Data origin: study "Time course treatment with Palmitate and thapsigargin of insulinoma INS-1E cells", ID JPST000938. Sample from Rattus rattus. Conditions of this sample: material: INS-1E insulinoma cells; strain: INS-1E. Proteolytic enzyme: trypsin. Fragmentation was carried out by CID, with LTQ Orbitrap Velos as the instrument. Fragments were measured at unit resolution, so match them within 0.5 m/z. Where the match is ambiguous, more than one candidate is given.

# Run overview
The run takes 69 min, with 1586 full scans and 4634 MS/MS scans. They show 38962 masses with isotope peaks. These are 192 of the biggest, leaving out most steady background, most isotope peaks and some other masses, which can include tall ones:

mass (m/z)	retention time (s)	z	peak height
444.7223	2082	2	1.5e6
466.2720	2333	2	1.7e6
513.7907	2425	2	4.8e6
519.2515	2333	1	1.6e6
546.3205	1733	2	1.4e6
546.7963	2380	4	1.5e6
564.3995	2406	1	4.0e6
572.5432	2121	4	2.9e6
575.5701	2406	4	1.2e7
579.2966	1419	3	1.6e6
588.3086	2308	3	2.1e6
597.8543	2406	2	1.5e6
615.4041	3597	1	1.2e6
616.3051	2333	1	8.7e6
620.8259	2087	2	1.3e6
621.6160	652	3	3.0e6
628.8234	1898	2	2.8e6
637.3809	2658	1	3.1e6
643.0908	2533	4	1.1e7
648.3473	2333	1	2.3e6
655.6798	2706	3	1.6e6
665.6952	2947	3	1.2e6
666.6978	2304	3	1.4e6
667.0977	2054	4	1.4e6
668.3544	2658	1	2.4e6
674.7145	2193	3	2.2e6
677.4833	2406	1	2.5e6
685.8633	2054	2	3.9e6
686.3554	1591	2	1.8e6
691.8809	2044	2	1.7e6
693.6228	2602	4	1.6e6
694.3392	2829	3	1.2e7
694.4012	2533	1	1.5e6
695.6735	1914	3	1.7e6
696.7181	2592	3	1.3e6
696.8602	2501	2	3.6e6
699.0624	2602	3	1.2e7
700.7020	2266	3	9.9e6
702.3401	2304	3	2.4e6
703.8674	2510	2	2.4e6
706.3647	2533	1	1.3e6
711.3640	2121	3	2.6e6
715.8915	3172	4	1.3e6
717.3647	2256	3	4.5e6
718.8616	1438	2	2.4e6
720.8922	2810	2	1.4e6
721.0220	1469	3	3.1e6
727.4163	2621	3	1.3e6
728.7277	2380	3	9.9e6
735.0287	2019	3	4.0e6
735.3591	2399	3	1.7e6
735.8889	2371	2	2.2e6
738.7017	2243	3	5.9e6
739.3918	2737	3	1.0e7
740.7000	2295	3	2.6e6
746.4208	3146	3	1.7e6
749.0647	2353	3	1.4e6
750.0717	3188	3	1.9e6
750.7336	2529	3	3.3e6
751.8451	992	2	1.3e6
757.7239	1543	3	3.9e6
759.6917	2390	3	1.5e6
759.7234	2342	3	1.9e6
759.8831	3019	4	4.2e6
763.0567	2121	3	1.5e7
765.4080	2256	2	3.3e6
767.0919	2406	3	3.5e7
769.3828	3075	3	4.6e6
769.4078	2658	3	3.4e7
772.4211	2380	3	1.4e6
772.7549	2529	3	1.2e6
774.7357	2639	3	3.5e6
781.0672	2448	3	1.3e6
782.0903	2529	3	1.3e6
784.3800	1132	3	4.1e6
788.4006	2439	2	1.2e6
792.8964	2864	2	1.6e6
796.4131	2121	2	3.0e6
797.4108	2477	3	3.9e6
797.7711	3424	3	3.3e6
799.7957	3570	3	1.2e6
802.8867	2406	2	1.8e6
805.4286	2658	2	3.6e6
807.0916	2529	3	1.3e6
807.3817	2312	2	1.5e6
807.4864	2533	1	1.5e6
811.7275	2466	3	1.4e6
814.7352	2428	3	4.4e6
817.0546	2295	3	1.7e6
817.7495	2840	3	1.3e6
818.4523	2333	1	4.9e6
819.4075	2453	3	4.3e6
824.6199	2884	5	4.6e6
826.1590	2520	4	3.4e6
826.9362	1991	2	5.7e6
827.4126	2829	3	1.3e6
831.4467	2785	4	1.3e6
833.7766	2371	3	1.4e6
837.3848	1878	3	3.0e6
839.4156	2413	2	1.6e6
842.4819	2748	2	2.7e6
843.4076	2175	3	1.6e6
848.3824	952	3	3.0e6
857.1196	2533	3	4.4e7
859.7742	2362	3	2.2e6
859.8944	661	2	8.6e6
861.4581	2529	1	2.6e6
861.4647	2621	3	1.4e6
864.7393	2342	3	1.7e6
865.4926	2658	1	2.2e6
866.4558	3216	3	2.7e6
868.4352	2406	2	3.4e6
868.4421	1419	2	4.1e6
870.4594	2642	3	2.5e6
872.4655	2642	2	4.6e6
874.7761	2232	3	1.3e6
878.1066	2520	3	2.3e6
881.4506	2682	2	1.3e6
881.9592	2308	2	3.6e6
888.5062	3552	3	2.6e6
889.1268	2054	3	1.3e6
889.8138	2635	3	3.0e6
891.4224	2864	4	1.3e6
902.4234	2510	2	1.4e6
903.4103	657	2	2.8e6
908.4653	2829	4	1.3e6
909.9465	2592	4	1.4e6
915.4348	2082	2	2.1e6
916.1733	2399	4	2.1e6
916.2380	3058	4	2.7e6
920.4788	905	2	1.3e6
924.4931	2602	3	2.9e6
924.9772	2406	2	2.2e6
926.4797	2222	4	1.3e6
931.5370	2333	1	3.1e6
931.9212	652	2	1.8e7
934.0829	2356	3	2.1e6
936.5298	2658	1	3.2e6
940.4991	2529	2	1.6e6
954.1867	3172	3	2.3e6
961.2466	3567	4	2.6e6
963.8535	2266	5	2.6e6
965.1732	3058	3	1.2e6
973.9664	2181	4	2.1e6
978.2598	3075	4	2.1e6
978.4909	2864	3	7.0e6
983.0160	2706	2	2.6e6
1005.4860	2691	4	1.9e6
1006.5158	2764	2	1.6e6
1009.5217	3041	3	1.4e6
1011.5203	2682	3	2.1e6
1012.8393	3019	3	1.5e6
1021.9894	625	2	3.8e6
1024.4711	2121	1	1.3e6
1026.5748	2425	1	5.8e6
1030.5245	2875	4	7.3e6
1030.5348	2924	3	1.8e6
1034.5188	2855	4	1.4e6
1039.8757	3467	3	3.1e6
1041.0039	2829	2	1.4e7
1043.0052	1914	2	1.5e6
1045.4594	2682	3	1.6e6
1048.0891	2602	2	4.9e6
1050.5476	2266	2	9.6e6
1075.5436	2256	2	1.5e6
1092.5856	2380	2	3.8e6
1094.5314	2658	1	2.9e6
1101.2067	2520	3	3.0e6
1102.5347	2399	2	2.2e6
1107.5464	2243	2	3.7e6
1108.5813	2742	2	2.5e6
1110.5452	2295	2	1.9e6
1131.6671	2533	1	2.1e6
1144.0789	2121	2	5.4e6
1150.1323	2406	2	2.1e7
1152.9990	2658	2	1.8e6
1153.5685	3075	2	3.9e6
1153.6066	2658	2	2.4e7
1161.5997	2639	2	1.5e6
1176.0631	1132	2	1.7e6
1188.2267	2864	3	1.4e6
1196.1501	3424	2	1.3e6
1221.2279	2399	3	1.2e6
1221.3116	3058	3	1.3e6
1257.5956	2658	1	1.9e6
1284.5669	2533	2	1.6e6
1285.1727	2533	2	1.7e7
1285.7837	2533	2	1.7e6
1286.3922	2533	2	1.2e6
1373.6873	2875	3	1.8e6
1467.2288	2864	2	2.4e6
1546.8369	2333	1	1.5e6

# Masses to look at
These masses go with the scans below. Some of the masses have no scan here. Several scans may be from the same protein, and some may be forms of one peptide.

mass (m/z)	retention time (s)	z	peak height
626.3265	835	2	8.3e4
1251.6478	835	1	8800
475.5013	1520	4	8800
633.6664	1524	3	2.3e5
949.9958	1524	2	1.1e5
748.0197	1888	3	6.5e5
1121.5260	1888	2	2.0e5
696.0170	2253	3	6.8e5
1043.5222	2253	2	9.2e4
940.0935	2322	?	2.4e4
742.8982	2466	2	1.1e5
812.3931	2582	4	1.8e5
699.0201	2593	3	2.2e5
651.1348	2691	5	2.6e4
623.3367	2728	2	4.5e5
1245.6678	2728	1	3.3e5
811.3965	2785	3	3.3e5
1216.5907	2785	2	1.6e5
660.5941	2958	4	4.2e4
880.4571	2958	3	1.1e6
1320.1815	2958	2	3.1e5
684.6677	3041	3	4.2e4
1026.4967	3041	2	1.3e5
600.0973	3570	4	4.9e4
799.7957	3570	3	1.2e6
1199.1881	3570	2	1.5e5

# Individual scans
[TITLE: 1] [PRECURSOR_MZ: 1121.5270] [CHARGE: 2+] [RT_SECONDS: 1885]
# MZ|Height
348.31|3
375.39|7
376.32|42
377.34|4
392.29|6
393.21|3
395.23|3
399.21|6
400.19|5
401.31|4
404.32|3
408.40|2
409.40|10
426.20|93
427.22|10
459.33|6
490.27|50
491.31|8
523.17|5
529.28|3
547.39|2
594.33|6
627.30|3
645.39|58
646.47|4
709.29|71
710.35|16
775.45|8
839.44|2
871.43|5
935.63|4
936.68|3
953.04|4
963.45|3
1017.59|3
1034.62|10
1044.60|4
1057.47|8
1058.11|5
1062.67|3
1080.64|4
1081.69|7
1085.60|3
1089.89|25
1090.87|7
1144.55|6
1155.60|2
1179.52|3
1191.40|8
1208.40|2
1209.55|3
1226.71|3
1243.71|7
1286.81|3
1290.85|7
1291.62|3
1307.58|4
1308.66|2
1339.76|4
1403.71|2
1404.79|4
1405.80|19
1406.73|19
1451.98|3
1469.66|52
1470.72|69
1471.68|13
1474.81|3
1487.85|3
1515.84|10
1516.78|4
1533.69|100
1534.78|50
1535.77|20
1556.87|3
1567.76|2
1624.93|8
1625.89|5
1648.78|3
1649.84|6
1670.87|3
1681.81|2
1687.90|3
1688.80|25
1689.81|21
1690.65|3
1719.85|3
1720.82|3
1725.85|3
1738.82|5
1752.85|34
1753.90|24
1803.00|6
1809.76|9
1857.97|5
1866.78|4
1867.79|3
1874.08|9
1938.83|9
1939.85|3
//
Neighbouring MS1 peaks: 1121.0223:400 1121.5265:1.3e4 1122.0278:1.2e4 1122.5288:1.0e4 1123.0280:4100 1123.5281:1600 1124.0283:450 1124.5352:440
Matched peaks: y13 = 1533.69 | b4 = 709.29 | y11-H2O²⁺ = 645.39 | b1 = 376.32 | b4 iso1 = 710.35 | b7 = 1034.62 | y3 = 409.40 | y13-H2O = 1515.84 | y3-NH3 = 392.29 | b3 = 594.33 | b8-H2O = 1144.55 | y9 = 1080.64 | y16 = 1866.78 | b1 iso1 = 377.34 | y11 = 1307.58 | y16 iso1 = 1867.79 | a1 = 348.31 | y14 = 1648.78 | y11 iso1 = 1308.66 | b10 = 1403.71 | y7 = 839.44
Peptide: (itraq8)-AM(ox)ADPEVQQIMSDPAM(diox)R (confidence 0.65) or (itraq8)-AM(ox)ADPEVQQIM(diox)SDPAMR (confidence 0.20)

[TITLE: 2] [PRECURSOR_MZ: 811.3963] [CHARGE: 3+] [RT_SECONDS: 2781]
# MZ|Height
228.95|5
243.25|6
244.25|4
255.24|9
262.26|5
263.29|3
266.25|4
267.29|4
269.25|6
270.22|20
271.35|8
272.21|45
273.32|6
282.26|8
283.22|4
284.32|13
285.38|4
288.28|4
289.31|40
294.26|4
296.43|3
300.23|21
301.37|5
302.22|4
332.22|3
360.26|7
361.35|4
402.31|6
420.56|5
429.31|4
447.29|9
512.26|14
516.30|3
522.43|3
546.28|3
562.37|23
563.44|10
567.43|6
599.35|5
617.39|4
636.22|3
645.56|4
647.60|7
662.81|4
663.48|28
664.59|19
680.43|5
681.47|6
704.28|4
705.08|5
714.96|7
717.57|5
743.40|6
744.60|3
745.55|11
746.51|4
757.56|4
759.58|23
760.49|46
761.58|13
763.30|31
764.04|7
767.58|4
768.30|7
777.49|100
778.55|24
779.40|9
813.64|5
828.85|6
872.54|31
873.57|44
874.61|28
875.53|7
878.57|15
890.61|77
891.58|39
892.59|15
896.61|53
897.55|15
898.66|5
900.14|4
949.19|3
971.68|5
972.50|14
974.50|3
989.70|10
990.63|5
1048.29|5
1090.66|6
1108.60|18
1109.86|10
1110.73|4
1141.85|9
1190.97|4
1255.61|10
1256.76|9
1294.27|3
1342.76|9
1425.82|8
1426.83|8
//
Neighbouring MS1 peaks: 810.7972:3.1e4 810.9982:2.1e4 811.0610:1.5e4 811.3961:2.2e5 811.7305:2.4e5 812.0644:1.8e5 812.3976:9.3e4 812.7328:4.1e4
Matched peaks: y6 = 777.49 | y7 = 890.61 | b5 = 896.61 | y7-NH3 = 873.57 | y2 = 289.31 | y7 iso1 = 891.58 | b11-H2O²⁺ = 763.30 | y7-H2O = 872.54 | y7-NH3 iso1 = 874.61 | y5 = 663.48 | y6 iso1 = 778.55 | y4 = 562.37 | y6-H2O = 759.58 | b7 = 1108.60 | b5 iso1 = 897.55 | b5-H2O = 878.57 | b2²⁺ = 284.32 | b8 = 1255.61 | y8 = 989.70 | y4 iso1 = 563.44 | b9 = 1342.76 | b8 iso1 = 1256.76 | b10-H2O iso1 = 1426.83 | b10-H2O = 1425.82 | y3 = 402.31 | b2 = 567.43 | b3 = 680.43 | y8-H2O = 971.68 | y8 iso1 = 990.63
Peptide: (itraq8)-DM(ox)LESPDFSTVLNTC(cam)LNR (confidence 0.99)

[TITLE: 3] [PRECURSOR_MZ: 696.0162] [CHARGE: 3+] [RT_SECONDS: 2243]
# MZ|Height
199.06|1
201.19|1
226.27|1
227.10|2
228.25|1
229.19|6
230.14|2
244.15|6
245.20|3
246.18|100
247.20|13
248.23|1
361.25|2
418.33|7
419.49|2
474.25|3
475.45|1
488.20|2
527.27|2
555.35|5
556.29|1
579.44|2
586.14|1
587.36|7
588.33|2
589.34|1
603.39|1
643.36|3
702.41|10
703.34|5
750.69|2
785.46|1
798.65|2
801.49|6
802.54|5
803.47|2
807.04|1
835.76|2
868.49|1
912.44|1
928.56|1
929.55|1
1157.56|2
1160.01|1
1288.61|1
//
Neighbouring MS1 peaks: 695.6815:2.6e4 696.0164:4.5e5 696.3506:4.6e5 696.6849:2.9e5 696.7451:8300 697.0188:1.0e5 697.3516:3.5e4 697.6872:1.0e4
Matched peaks: y2 = 246.18 | y6 = 702.41 | y5 = 587.36 | b1 = 418.33 | y7 = 801.49 | y2-NH3 = 229.19 | b2 = 555.35 | y6 iso1 = 703.34 | y4 = 474.25 | b8²⁺ = 643.36 | y5 iso1 = 588.33 | y3 = 361.25 | b7 = 1157.56 | b1 iso1 = 419.49 | b2 iso1 = 556.29 | y11 = 1288.61 | y8 = 929.55
Peptide: (itraq8)-LHQDEDDQVDILDAR (confidence 0.99)

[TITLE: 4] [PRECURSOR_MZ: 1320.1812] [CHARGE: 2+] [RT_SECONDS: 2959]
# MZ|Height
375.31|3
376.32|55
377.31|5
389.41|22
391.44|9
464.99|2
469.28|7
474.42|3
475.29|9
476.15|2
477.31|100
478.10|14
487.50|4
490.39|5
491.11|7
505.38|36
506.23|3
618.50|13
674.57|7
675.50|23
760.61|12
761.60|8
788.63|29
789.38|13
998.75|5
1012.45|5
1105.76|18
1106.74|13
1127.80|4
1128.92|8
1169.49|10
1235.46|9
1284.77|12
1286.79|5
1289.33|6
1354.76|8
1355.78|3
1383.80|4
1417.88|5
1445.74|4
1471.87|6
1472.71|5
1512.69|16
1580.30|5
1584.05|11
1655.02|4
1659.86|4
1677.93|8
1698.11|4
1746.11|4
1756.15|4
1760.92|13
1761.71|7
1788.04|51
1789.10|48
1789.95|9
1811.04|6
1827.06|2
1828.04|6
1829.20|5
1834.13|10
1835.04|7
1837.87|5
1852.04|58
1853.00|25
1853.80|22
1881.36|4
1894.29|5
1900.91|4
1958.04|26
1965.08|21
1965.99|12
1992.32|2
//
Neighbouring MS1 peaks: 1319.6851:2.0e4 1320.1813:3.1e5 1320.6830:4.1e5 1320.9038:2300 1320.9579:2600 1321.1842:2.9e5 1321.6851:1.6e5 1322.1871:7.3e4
Matched peaks: a2 = 477.31 | y15 = 1852.04 | b1 = 376.32 | b2 = 505.38 | b5 = 788.63 | y15 iso1 = 1853.00 | b4 = 675.50 | y3 = 389.41 | y16 = 1965.08 | y12 = 1512.69 | b3 = 618.50 | y10 = 1284.77 | y16 iso1 = 1965.99 | a5 = 760.61 | b12 = 1584.05 | y9 = 1169.49 | b7 = 998.75 | b1 iso1 = 377.31 | b2-H2O = 487.50 | b8 = 1127.80 | b13 = 1698.11 | y11 = 1383.80 | b2 iso1 = 506.23 | b14 = 1827.06
Peptide: (itraq8)-AELGIPLEEVDLNEM(ox)NYLTR (confidence 0.99)

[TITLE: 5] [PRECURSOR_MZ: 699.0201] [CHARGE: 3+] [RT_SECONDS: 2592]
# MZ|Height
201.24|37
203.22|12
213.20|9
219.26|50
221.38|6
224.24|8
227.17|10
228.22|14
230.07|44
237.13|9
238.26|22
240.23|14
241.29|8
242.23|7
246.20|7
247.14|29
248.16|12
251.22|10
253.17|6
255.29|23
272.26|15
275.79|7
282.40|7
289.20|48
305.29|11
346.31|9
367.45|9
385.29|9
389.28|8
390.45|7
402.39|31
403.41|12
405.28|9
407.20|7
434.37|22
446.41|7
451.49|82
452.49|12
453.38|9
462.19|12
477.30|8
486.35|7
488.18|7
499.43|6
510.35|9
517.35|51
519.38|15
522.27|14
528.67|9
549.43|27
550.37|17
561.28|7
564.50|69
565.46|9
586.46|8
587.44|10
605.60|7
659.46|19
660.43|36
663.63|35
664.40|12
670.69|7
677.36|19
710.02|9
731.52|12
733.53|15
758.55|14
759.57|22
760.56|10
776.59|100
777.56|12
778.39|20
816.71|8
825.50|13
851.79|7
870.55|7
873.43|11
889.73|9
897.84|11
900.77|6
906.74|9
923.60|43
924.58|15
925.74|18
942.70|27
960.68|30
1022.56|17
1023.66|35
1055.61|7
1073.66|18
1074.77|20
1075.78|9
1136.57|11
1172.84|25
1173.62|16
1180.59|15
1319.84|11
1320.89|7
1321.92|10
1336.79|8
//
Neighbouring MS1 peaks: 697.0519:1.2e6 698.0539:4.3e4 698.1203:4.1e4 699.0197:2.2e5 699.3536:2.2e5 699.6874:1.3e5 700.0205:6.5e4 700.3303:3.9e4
Matched peaks: y6 = 776.59 | y4 = 517.35 | y2 = 289.20 | y7 = 923.60 | b10²⁺ = 660.43 | y3 = 402.39 | b7 = 960.68 | b2 = 549.43 | b7-H2O = 942.70 | b9 = 1172.84 | b1 = 434.37 | b4 = 759.57 | y5-H2O = 659.46 | y5 = 677.36 | b8 = 1073.66 | y8 = 1022.56 | y2-NH3 = 272.26 | y7 iso1 = 924.58 | y6-H2O = 758.55 | y6 iso1 = 777.56 | y3 iso1 = 403.41 | b6 = 873.43 | b10 = 1319.84 | b4 iso1 = 760.56 | b11²⁺ = 710.02 | b5 = 816.71 | y12 = 1336.79 | b10 iso1 = 1320.89 | b8-H2O = 1055.61 | y4-H2O = 499.43
Peptide: (itraq8)-EDPLGGSLVM(ox)VC(cam)DINR (confidence 0.99)

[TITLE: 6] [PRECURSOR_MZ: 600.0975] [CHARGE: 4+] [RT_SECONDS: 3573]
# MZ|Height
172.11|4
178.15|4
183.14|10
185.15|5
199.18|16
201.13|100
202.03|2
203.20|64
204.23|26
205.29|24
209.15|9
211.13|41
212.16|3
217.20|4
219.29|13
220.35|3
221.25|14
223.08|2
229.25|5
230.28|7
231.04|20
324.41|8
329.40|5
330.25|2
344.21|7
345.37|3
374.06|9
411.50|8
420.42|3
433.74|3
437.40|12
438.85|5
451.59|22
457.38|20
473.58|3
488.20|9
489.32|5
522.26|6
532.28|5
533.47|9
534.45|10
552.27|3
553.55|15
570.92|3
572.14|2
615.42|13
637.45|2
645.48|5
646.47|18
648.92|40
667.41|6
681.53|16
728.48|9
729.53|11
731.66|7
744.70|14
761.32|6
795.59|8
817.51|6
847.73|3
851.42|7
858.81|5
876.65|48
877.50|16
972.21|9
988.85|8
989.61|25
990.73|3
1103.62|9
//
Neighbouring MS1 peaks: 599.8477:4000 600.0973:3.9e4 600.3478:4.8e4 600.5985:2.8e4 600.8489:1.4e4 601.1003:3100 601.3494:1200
Matched peaks: y12²⁺ or b5 = 876.65 | b6 or y14²⁺ = 989.61 | y1 = 451.59 | b3 = 646.47 | y3 = 681.53 | y2-H2O = 534.45 | b2 = 533.47 | b1 = 420.42
Peptide: (itraq8)-DLLDDILPLLYQETK(itraq8) (confidence 0.99)

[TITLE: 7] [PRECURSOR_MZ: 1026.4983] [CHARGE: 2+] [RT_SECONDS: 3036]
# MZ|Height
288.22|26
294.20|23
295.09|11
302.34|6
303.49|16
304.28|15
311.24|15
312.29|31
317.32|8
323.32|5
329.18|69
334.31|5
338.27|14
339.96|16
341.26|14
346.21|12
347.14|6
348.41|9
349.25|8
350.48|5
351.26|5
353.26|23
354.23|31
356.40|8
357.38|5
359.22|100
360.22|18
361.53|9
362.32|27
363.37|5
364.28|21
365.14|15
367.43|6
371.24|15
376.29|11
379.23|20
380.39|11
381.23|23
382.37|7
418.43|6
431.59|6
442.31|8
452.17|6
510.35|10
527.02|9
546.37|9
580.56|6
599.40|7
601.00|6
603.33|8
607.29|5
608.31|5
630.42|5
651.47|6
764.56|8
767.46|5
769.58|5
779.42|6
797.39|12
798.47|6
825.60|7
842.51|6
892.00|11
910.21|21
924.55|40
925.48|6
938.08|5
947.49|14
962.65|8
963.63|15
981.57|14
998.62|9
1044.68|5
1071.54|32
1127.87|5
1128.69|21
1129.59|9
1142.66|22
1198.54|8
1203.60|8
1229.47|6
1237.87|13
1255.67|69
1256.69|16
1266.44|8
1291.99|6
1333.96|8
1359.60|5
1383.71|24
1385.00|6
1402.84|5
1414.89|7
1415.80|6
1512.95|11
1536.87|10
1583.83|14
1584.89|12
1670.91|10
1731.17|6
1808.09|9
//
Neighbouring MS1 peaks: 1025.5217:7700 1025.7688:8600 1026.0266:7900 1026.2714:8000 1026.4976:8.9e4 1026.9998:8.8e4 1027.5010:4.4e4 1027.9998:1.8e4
Matched peaks: b9 = 1255.67 | b6 = 924.55 | b7 = 1071.54 | b10 = 1383.71 | b8 = 1142.66 | b9 iso1 = 1256.69 | y9 = 981.57 | b12 = 1583.83 | y7 = 797.39 | b12 iso1 = 1584.89 | b13 = 1670.91 | y7 iso1 = 798.47 | y7-H2O = 779.42 | b6 iso1 = 925.48
Peptide: (itraq8)-FQSSAVM(ox)ALQEASEAY (confidence 0.99)

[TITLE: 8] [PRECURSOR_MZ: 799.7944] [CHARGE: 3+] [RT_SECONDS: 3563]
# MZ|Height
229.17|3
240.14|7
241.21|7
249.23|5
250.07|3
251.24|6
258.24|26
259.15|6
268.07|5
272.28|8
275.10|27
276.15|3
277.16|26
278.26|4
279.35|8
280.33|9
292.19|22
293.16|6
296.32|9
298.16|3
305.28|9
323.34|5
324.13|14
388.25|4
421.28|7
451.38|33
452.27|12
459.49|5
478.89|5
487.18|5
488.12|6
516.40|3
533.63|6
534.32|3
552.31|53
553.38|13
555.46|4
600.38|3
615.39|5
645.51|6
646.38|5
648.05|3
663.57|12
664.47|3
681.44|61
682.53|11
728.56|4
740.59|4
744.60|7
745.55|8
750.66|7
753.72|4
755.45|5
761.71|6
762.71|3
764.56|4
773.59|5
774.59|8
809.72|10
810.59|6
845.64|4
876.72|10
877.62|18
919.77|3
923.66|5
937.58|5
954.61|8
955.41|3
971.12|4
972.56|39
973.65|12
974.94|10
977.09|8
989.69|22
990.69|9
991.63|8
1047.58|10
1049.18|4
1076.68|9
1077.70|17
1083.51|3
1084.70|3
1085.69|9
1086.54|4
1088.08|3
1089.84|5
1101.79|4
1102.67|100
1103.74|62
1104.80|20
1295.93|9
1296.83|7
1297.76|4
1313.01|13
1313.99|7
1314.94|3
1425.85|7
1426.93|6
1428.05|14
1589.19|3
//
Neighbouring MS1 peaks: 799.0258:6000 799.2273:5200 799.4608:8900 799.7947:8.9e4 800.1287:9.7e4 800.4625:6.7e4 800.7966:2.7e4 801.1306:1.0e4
Matched peaks: b7 = 1102.67 | b7 iso1 = 1103.74 | y3 = 681.44 | y2 = 552.31 | y5 = 972.56 | y1 = 451.38 | b6 or y14²⁺ = 989.69 | y2 iso1 = 553.38 | b9 = 1313.01 | y5 iso1 = 973.65 | y1 iso1 = 452.27 | y3-H2O = 663.57 | y3 iso1 = 682.53 | y12²⁺ = 876.72 | y4 = 809.72 | y8 = 1295.93 | y6 = 1085.69 | y5-H2O = 954.61 | b9 iso1 = 1313.99 | y8 iso1 = 1296.83 | b10 = 1425.85 | y4 iso1 = 810.59 | b10 iso1 = 1426.93 | b13²⁺ = 923.66 | y6 iso1 = 1086.54 | b7-H2O = 1084.70
Peptide: (itraq8)-DLLDDILPLLYQETK(itraq8) (confidence 0.99)

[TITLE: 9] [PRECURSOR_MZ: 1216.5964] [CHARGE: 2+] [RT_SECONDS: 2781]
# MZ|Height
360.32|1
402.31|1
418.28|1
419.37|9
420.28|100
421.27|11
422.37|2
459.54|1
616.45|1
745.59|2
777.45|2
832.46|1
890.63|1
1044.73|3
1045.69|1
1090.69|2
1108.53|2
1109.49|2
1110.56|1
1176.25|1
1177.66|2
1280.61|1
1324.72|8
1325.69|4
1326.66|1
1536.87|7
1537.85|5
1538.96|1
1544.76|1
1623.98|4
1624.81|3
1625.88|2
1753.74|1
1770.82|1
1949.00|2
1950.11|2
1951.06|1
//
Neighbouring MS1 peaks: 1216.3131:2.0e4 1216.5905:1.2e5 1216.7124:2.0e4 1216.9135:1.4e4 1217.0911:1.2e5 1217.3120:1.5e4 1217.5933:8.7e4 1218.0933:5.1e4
Same neutral mass as scan 2, at another charge and at about the same time. Shared peaks include that scan's b7, y3 and y6.
Matched peaks: b1 = 420.28 | b1 iso1 = 421.27 | y13 = 1536.87 | y13 iso1 = 1537.85 | y14 = 1623.98 | y14 iso1 = 1624.81 | y6 = 777.45 | b7 = 1108.53 | y3 = 402.31
Peptide: (itraq8)-DM(ox)LESPDFSTVLNTC(cam)LNR (confidence 0.90)

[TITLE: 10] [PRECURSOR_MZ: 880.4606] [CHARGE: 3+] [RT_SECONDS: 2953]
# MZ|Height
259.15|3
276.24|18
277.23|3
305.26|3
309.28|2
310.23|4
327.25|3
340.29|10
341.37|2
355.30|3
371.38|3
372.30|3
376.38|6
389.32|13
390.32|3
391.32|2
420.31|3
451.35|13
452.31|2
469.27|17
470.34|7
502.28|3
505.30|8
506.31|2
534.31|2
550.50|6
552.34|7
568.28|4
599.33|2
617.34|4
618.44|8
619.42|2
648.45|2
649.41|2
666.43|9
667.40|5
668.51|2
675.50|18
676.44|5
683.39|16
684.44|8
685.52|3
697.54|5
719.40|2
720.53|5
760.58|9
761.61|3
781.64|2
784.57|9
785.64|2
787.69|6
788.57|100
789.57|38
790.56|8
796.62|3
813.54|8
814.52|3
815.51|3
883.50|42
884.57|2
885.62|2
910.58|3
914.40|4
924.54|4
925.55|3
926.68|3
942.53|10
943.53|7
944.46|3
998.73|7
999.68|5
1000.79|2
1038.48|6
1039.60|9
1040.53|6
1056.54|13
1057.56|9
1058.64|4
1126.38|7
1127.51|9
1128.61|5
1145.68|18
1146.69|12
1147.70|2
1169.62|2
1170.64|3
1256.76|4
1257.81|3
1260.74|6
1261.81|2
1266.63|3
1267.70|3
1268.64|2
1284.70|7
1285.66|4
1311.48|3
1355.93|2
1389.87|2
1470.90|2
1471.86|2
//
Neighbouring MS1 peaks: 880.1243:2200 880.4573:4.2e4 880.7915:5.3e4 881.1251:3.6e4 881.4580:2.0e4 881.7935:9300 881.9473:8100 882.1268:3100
The same neutral mass as scan 4, at another charge and at about the same time. Recurring here: scan 4's b2, b3, b4, b5, b7, y3, y9 and y10.
Matched peaks: b5 = 788.57 | b5 iso1 = 789.57 | b4 = 675.50 | y2 = 276.24 | y11-H2O²⁺ = 683.39 | y8 = 1056.54 | y3 = 389.32 | y7 = 942.53 | y8-NH3 = 1039.60 | y5 = 666.43 | y8 iso1 = 1057.56 | a5 = 760.58 | b3 = 618.44 | y6 = 813.54 | b2 = 505.30 | y4 = 552.34 | b7 = 998.73 | y10 = 1284.70 | y7 iso1 = 943.53 | b1 = 376.38 | y8-NH3 iso1 = 1040.53 | b7 iso1 = 999.68 | b4 iso1 = 676.44 | b9 = 1256.76 | y10 iso1 = 1285.66 | b9 iso1 = 1257.81 | y6 iso1 = 814.52 | y3 iso1 = 390.32 | y5-H2O = 648.45 | b6 = 885.62 | y9 = 1169.62 | b3 iso1 = 619.42 | b10 = 1355.93 | b11 iso1 = 1471.86 | b2 iso1 = 506.31 | b11 = 1470.90
Peptide: (itraq8)-AELGIPLEEVDLNEM(ox)NYLTR (confidence 0.90)

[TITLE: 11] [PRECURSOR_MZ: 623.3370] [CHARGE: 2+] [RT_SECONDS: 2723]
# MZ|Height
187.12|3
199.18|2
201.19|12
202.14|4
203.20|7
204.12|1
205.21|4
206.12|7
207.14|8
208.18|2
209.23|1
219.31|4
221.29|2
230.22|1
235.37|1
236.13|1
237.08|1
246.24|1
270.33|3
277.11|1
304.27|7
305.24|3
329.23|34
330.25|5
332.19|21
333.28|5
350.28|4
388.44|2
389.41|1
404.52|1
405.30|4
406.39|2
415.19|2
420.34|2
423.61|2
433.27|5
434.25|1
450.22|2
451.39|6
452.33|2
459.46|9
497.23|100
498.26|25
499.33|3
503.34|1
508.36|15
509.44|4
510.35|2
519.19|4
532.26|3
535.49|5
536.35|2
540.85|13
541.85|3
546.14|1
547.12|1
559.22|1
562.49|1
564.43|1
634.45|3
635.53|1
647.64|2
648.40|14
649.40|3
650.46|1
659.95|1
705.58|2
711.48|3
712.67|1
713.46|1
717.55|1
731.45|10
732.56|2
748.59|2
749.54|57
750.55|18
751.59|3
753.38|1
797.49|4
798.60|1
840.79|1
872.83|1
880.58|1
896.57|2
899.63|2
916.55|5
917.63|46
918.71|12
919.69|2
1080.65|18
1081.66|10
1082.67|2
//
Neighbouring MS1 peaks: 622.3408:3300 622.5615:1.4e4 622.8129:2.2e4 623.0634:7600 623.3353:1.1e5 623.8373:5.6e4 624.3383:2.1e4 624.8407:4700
Matched peaks: y4 = 497.23 | b4 = 749.54 | b6 = 917.63 | y2 = 329.23 | y4 iso1 = 498.26 | b7 = 1080.65 | b4 iso1 = 750.55 | b3 = 648.40 | b6 iso1 = 918.71 | b4-H2O = 731.45 | b7 iso1 = 1081.66 | b2 = 535.49 | b3 iso1 = 649.40 | y6 = 711.48 | b4-H2O iso1 = 732.56 | b2 iso1 = 536.35 | y6 iso1 = 712.67
Peptide: (itraq8)-TELTPAYF (confidence 0.99)

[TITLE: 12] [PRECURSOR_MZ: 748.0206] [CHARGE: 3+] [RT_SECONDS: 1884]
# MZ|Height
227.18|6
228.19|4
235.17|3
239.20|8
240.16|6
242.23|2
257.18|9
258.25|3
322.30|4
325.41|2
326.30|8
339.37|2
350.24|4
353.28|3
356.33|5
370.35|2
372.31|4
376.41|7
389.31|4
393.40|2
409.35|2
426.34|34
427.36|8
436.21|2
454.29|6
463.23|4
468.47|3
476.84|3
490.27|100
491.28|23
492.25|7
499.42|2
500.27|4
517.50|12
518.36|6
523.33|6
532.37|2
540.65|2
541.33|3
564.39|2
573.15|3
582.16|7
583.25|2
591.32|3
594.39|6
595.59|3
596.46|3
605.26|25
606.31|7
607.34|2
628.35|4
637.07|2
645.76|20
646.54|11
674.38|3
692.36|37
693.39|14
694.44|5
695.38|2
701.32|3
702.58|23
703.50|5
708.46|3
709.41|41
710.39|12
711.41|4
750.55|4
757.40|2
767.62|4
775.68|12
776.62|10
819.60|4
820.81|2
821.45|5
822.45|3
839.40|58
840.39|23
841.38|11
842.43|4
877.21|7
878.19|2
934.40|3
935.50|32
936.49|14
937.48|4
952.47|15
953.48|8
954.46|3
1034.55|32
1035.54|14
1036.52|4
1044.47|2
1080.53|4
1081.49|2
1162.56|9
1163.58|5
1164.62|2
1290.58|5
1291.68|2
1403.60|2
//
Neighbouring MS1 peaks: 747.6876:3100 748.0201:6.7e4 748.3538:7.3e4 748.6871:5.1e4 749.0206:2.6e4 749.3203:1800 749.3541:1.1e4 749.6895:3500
Matched peaks: y7 = 839.40 | b4 = 709.41 | b6 = 935.50 | b7 or b16²⁺ = 1034.55 | y10²⁺ = 605.26 | b10²⁺ = 702.58 | y7 iso1 = 840.39 | y8 = 952.47 | b6 iso1 = 936.49 | b4 iso1 = 710.39 | b8 = 1162.56 | y8 iso1 = 953.48 | b1 = 376.41 | b2 = 523.33 | b3 = 594.39 | y7-H2O = 821.45 | b8 iso1 = 1163.58 | y9 = 1080.53 | y8²⁺ = 476.84 | y6 = 708.46 | y9 iso1 = 1081.49
Peptide: (itraq8)-AM(ox)ADPEVQQIMSDPAM(diox)R (confidence 0.70) or (itraq8)-AM(ox)ADPEVQQIM(diox)SDPAMR (confidence 0.15)

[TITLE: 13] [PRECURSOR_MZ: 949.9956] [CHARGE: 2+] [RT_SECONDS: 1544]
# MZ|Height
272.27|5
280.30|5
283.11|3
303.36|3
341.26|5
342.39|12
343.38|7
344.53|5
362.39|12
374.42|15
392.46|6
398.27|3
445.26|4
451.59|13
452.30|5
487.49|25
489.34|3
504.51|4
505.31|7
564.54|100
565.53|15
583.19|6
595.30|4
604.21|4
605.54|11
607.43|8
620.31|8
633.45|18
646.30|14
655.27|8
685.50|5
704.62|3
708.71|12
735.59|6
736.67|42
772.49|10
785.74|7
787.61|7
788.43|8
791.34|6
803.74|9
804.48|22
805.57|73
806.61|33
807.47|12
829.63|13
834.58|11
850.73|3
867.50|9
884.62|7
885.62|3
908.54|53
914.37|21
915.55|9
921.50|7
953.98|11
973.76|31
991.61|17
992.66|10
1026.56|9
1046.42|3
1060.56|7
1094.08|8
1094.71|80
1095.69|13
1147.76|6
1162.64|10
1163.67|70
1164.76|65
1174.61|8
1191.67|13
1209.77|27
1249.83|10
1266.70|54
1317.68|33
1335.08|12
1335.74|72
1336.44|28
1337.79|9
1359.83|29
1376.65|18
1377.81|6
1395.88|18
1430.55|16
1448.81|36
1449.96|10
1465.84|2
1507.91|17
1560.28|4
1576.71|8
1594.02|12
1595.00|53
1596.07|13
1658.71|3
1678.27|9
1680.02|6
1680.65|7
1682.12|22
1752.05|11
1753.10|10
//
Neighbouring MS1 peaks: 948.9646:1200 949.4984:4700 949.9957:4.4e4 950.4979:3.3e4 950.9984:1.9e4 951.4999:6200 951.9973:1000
Matched peaks: y2 = 564.54 | y8 = 1094.71 | b5 = 805.57 | b11 = 1335.74 | b9 = 1163.67 | y10 = 1266.70 | y6 = 908.54 | y4 = 736.67 | b12 = 1448.81 | b11-H2O = 1317.68 | b5 iso1 = 806.61 | y9 = 1209.77 | b2-H2O = 487.49 | b3 = 633.45 | y12 = 1507.91 | b7 = 991.61 | y2 iso1 = 565.53 | y8 iso1 = 1095.69 | y9-H2O = 1191.67 | y5-NH3 or a6 = 834.58 | a3 = 605.54 | b7 iso1 = 992.66 | b12 iso1 = 1449.96 | b5-NH3 = 788.43 | b2 = 505.31 | b5-H2O = 787.61 | b1 = 392.46
Peptide: (itraq8)-SIQGDGEGDGDLK(itraq8) (confidence 0.99)

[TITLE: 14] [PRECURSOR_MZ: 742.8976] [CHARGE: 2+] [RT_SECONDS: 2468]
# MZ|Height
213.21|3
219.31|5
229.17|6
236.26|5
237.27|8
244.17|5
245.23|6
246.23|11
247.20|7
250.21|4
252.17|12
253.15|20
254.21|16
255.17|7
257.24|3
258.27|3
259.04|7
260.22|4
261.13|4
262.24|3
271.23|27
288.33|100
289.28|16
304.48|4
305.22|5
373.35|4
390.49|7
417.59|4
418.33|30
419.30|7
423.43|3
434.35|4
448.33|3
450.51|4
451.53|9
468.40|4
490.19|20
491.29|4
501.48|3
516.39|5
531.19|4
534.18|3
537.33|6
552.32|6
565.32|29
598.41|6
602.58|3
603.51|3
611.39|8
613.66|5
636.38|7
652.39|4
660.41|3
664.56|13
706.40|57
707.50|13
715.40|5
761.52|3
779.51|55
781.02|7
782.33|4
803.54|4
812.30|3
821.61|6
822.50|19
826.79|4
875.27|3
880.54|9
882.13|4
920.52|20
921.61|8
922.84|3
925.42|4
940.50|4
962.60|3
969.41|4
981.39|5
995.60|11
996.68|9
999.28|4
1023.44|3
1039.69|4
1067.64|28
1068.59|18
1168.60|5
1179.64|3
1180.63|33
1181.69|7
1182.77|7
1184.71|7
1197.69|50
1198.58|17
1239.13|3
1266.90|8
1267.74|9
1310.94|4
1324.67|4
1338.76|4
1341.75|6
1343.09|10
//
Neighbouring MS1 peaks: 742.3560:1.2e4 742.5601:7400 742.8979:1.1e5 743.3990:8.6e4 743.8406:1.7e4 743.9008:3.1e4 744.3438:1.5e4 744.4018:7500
Matched peaks: y2 = 288.33 | y6 = 706.40 | b4 = 779.51 | b8 = 1197.69 | b1 = 418.33 | b2 = 565.32 | y9 = 1067.64 | y2-NH3 = 271.23 | y8 = 920.52 | y4 = 490.19 | y9 iso1 = 1068.59 | b8 iso1 = 1198.58 | b3 = 664.56 | y6 iso1 = 707.50 | b6 = 995.60 | b5 = 880.54 | y8 iso1 = 921.61 | b1 iso1 = 419.30 | y4 iso1 = 491.29 | b4-H2O = 761.52 | b8-H2O = 1179.64
Peptide: (itraq8)-IFVDTDSDIR (confidence 0.99)

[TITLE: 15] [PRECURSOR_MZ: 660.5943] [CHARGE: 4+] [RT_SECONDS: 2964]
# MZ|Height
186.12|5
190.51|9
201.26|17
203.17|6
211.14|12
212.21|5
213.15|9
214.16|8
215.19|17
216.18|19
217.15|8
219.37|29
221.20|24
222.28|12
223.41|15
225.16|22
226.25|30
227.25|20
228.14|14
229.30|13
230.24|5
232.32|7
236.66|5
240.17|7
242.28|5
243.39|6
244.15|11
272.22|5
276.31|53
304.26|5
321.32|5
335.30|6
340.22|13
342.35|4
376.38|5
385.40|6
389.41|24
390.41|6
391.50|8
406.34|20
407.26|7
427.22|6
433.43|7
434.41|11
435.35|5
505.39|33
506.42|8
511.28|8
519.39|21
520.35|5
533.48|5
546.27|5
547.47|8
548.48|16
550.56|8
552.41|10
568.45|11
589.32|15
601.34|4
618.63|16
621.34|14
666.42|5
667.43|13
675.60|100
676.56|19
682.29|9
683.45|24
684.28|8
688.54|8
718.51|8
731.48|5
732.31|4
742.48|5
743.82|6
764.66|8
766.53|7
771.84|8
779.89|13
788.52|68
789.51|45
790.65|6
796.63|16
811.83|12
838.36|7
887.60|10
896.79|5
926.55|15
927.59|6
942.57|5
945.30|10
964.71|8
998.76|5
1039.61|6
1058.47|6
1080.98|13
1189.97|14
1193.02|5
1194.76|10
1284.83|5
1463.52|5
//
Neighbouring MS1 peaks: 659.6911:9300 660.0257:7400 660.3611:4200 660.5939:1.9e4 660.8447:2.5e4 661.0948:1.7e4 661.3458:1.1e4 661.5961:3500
Same neutral mass as scan 4, in a different charge state and at about the same time. Shared peaks include that scan's b1, b2, b3, b4, b5, b7, y3 and y10.
Matched peaks: b4 = 675.60 | b5 = 788.52 | y2 = 276.31 | b2 = 505.39 | y11-H2O²⁺ = 683.45 | y3 = 389.41 | b4 iso1 = 676.56 | b3 = 618.63 | y15²⁺ = 926.55 | y4 = 552.41 | b2 iso1 = 506.42 | y8-NH3 = 1039.61 | y3 iso1 = 390.41 | y5 = 666.42 | y10 = 1284.83 | y7 = 942.57 | b7 = 998.76 | b1 = 376.38
Peptide: (itraq8)-AELGIPLEEVDLNEM(ox)NYLTR (confidence 0.99)

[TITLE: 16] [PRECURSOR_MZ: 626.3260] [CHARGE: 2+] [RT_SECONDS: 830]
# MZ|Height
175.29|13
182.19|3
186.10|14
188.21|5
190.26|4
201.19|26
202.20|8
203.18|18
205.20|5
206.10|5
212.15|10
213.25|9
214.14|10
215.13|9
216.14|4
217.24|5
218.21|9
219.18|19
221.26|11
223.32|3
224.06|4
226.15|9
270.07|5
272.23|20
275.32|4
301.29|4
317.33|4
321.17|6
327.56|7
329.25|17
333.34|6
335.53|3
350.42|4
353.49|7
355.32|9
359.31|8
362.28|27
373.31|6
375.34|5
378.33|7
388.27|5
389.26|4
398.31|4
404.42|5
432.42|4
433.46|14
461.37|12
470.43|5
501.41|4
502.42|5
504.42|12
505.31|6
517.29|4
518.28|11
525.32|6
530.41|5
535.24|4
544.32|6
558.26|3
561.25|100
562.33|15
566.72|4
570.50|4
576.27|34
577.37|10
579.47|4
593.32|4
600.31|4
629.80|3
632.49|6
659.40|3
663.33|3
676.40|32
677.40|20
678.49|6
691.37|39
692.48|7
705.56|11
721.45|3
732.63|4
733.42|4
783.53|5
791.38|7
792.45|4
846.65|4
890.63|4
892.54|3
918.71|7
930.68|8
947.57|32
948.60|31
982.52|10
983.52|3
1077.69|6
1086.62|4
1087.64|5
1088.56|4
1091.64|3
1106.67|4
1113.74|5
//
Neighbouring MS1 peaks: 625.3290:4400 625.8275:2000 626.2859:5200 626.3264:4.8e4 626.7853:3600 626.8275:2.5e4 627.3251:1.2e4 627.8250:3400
Matched peaks: y5 = 561.25 | b4 = 691.37 | b3 = 576.27 | y6 = 676.40 | b1 = 362.28 | y5-H2O²⁺ = 272.23 | y5 iso1 = 562.33 | a2 = 433.46 | y1 = 175.29 | b2 = 461.37 | y4 = 504.42 | b3 iso1 = 577.37 | b4 iso1 = 692.48 | y7 = 791.38 | y5-NH3 = 544.32 | b8 = 1077.69 | y7 iso1 = 792.45 | y6-NH3 = 659.40
Peptide: (itraq8)-GVDDGSLER (confidence 0.99)

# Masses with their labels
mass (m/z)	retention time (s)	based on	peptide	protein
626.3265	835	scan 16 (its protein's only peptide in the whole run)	(itraq8)-GVDDGSLER	Dennd5b (rests on one peptide)
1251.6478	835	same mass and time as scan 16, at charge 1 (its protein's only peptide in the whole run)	(itraq8)-GVDDGSLER	Dennd5b (rests on one peptide)
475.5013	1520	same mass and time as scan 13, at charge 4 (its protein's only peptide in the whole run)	(itraq8)-SIQGDGEGDGDLK(itraq8)	Napb (rests on one peptide)
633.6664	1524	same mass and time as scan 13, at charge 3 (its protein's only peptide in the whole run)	(itraq8)-SIQGDGEGDGDLK(itraq8)	Napb (rests on one peptide)
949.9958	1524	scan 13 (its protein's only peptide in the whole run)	(itraq8)-SIQGDGEGDGDLK(itraq8)	Napb (rests on one peptide)
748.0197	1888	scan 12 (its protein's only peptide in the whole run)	(itraq8)-AM(ox)ADPEVQQIMSDPAM(diox)R (site uncertain)	Stip1 (rests on one peptide)
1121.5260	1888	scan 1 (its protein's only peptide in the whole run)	(itraq8)-AM(ox)ADPEVQQIMSDPAM(diox)R (site uncertain)	Stip1 (rests on one peptide)
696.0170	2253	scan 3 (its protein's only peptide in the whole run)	(itraq8)-LHQDEDDQVDILDAR	Kcnk6 (rests on one peptide)
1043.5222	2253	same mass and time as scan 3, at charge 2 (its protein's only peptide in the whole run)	(itraq8)-LHQDEDDQVDILDAR	Kcnk6 (rests on one peptide)
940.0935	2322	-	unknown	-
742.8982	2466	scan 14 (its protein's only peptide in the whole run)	(itraq8)-IFVDTDSDIR	Uckl1 (rests on one peptide)
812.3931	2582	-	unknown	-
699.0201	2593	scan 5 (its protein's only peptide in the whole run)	(itraq8)-EDPLGGSLVM(ox)VC(cam)DINR	Coq5 (rests on one peptide)
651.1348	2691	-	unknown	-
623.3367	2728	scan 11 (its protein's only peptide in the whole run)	(itraq8)-TELTPAYF	Qdpr (rests on one peptide)
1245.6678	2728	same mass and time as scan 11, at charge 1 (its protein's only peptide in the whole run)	(itraq8)-TELTPAYF	Qdpr (rests on one peptide)
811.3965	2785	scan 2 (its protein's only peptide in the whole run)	(itraq8)-DM(ox)LESPDFSTVLNTC(cam)LNR	Pex3 (rests on one peptide)
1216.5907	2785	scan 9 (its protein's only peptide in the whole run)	(itraq8)-DM(ox)LESPDFSTVLNTC(cam)LNR	Pex3 (rests on one peptide)
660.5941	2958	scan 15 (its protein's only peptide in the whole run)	(itraq8)-AELGIPLEEVDLNEM(ox)NYLTR	Idi1 (rests on one peptide)
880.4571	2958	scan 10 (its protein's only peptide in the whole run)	(itraq8)-AELGIPLEEVDLNEM(ox)NYLTR	Idi1 (rests on one peptide)
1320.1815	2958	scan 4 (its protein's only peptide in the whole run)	(itraq8)-AELGIPLEEVDLNEM(ox)NYLTR	Idi1 (rests on one peptide)
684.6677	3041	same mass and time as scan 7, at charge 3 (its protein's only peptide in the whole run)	(itraq8)-FQSSAVM(ox)ALQEASEAY	H3c13 (rests on one peptide)
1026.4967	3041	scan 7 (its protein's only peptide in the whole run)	(itraq8)-FQSSAVM(ox)ALQEASEAY	H3c13 (rests on one peptide)
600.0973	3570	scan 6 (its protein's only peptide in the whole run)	(itraq8)-DLLDDILPLLYQETK(itraq8)	Cand2 (rests on one peptide)
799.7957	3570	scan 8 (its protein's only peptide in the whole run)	(itraq8)-DLLDDILPLLYQETK(itraq8)	Cand2 (rests on one peptide)
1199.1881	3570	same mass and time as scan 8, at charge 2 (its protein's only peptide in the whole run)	(itraq8)-DLLDDILPLLYQETK(itraq8)	Cand2 (rests on one peptide)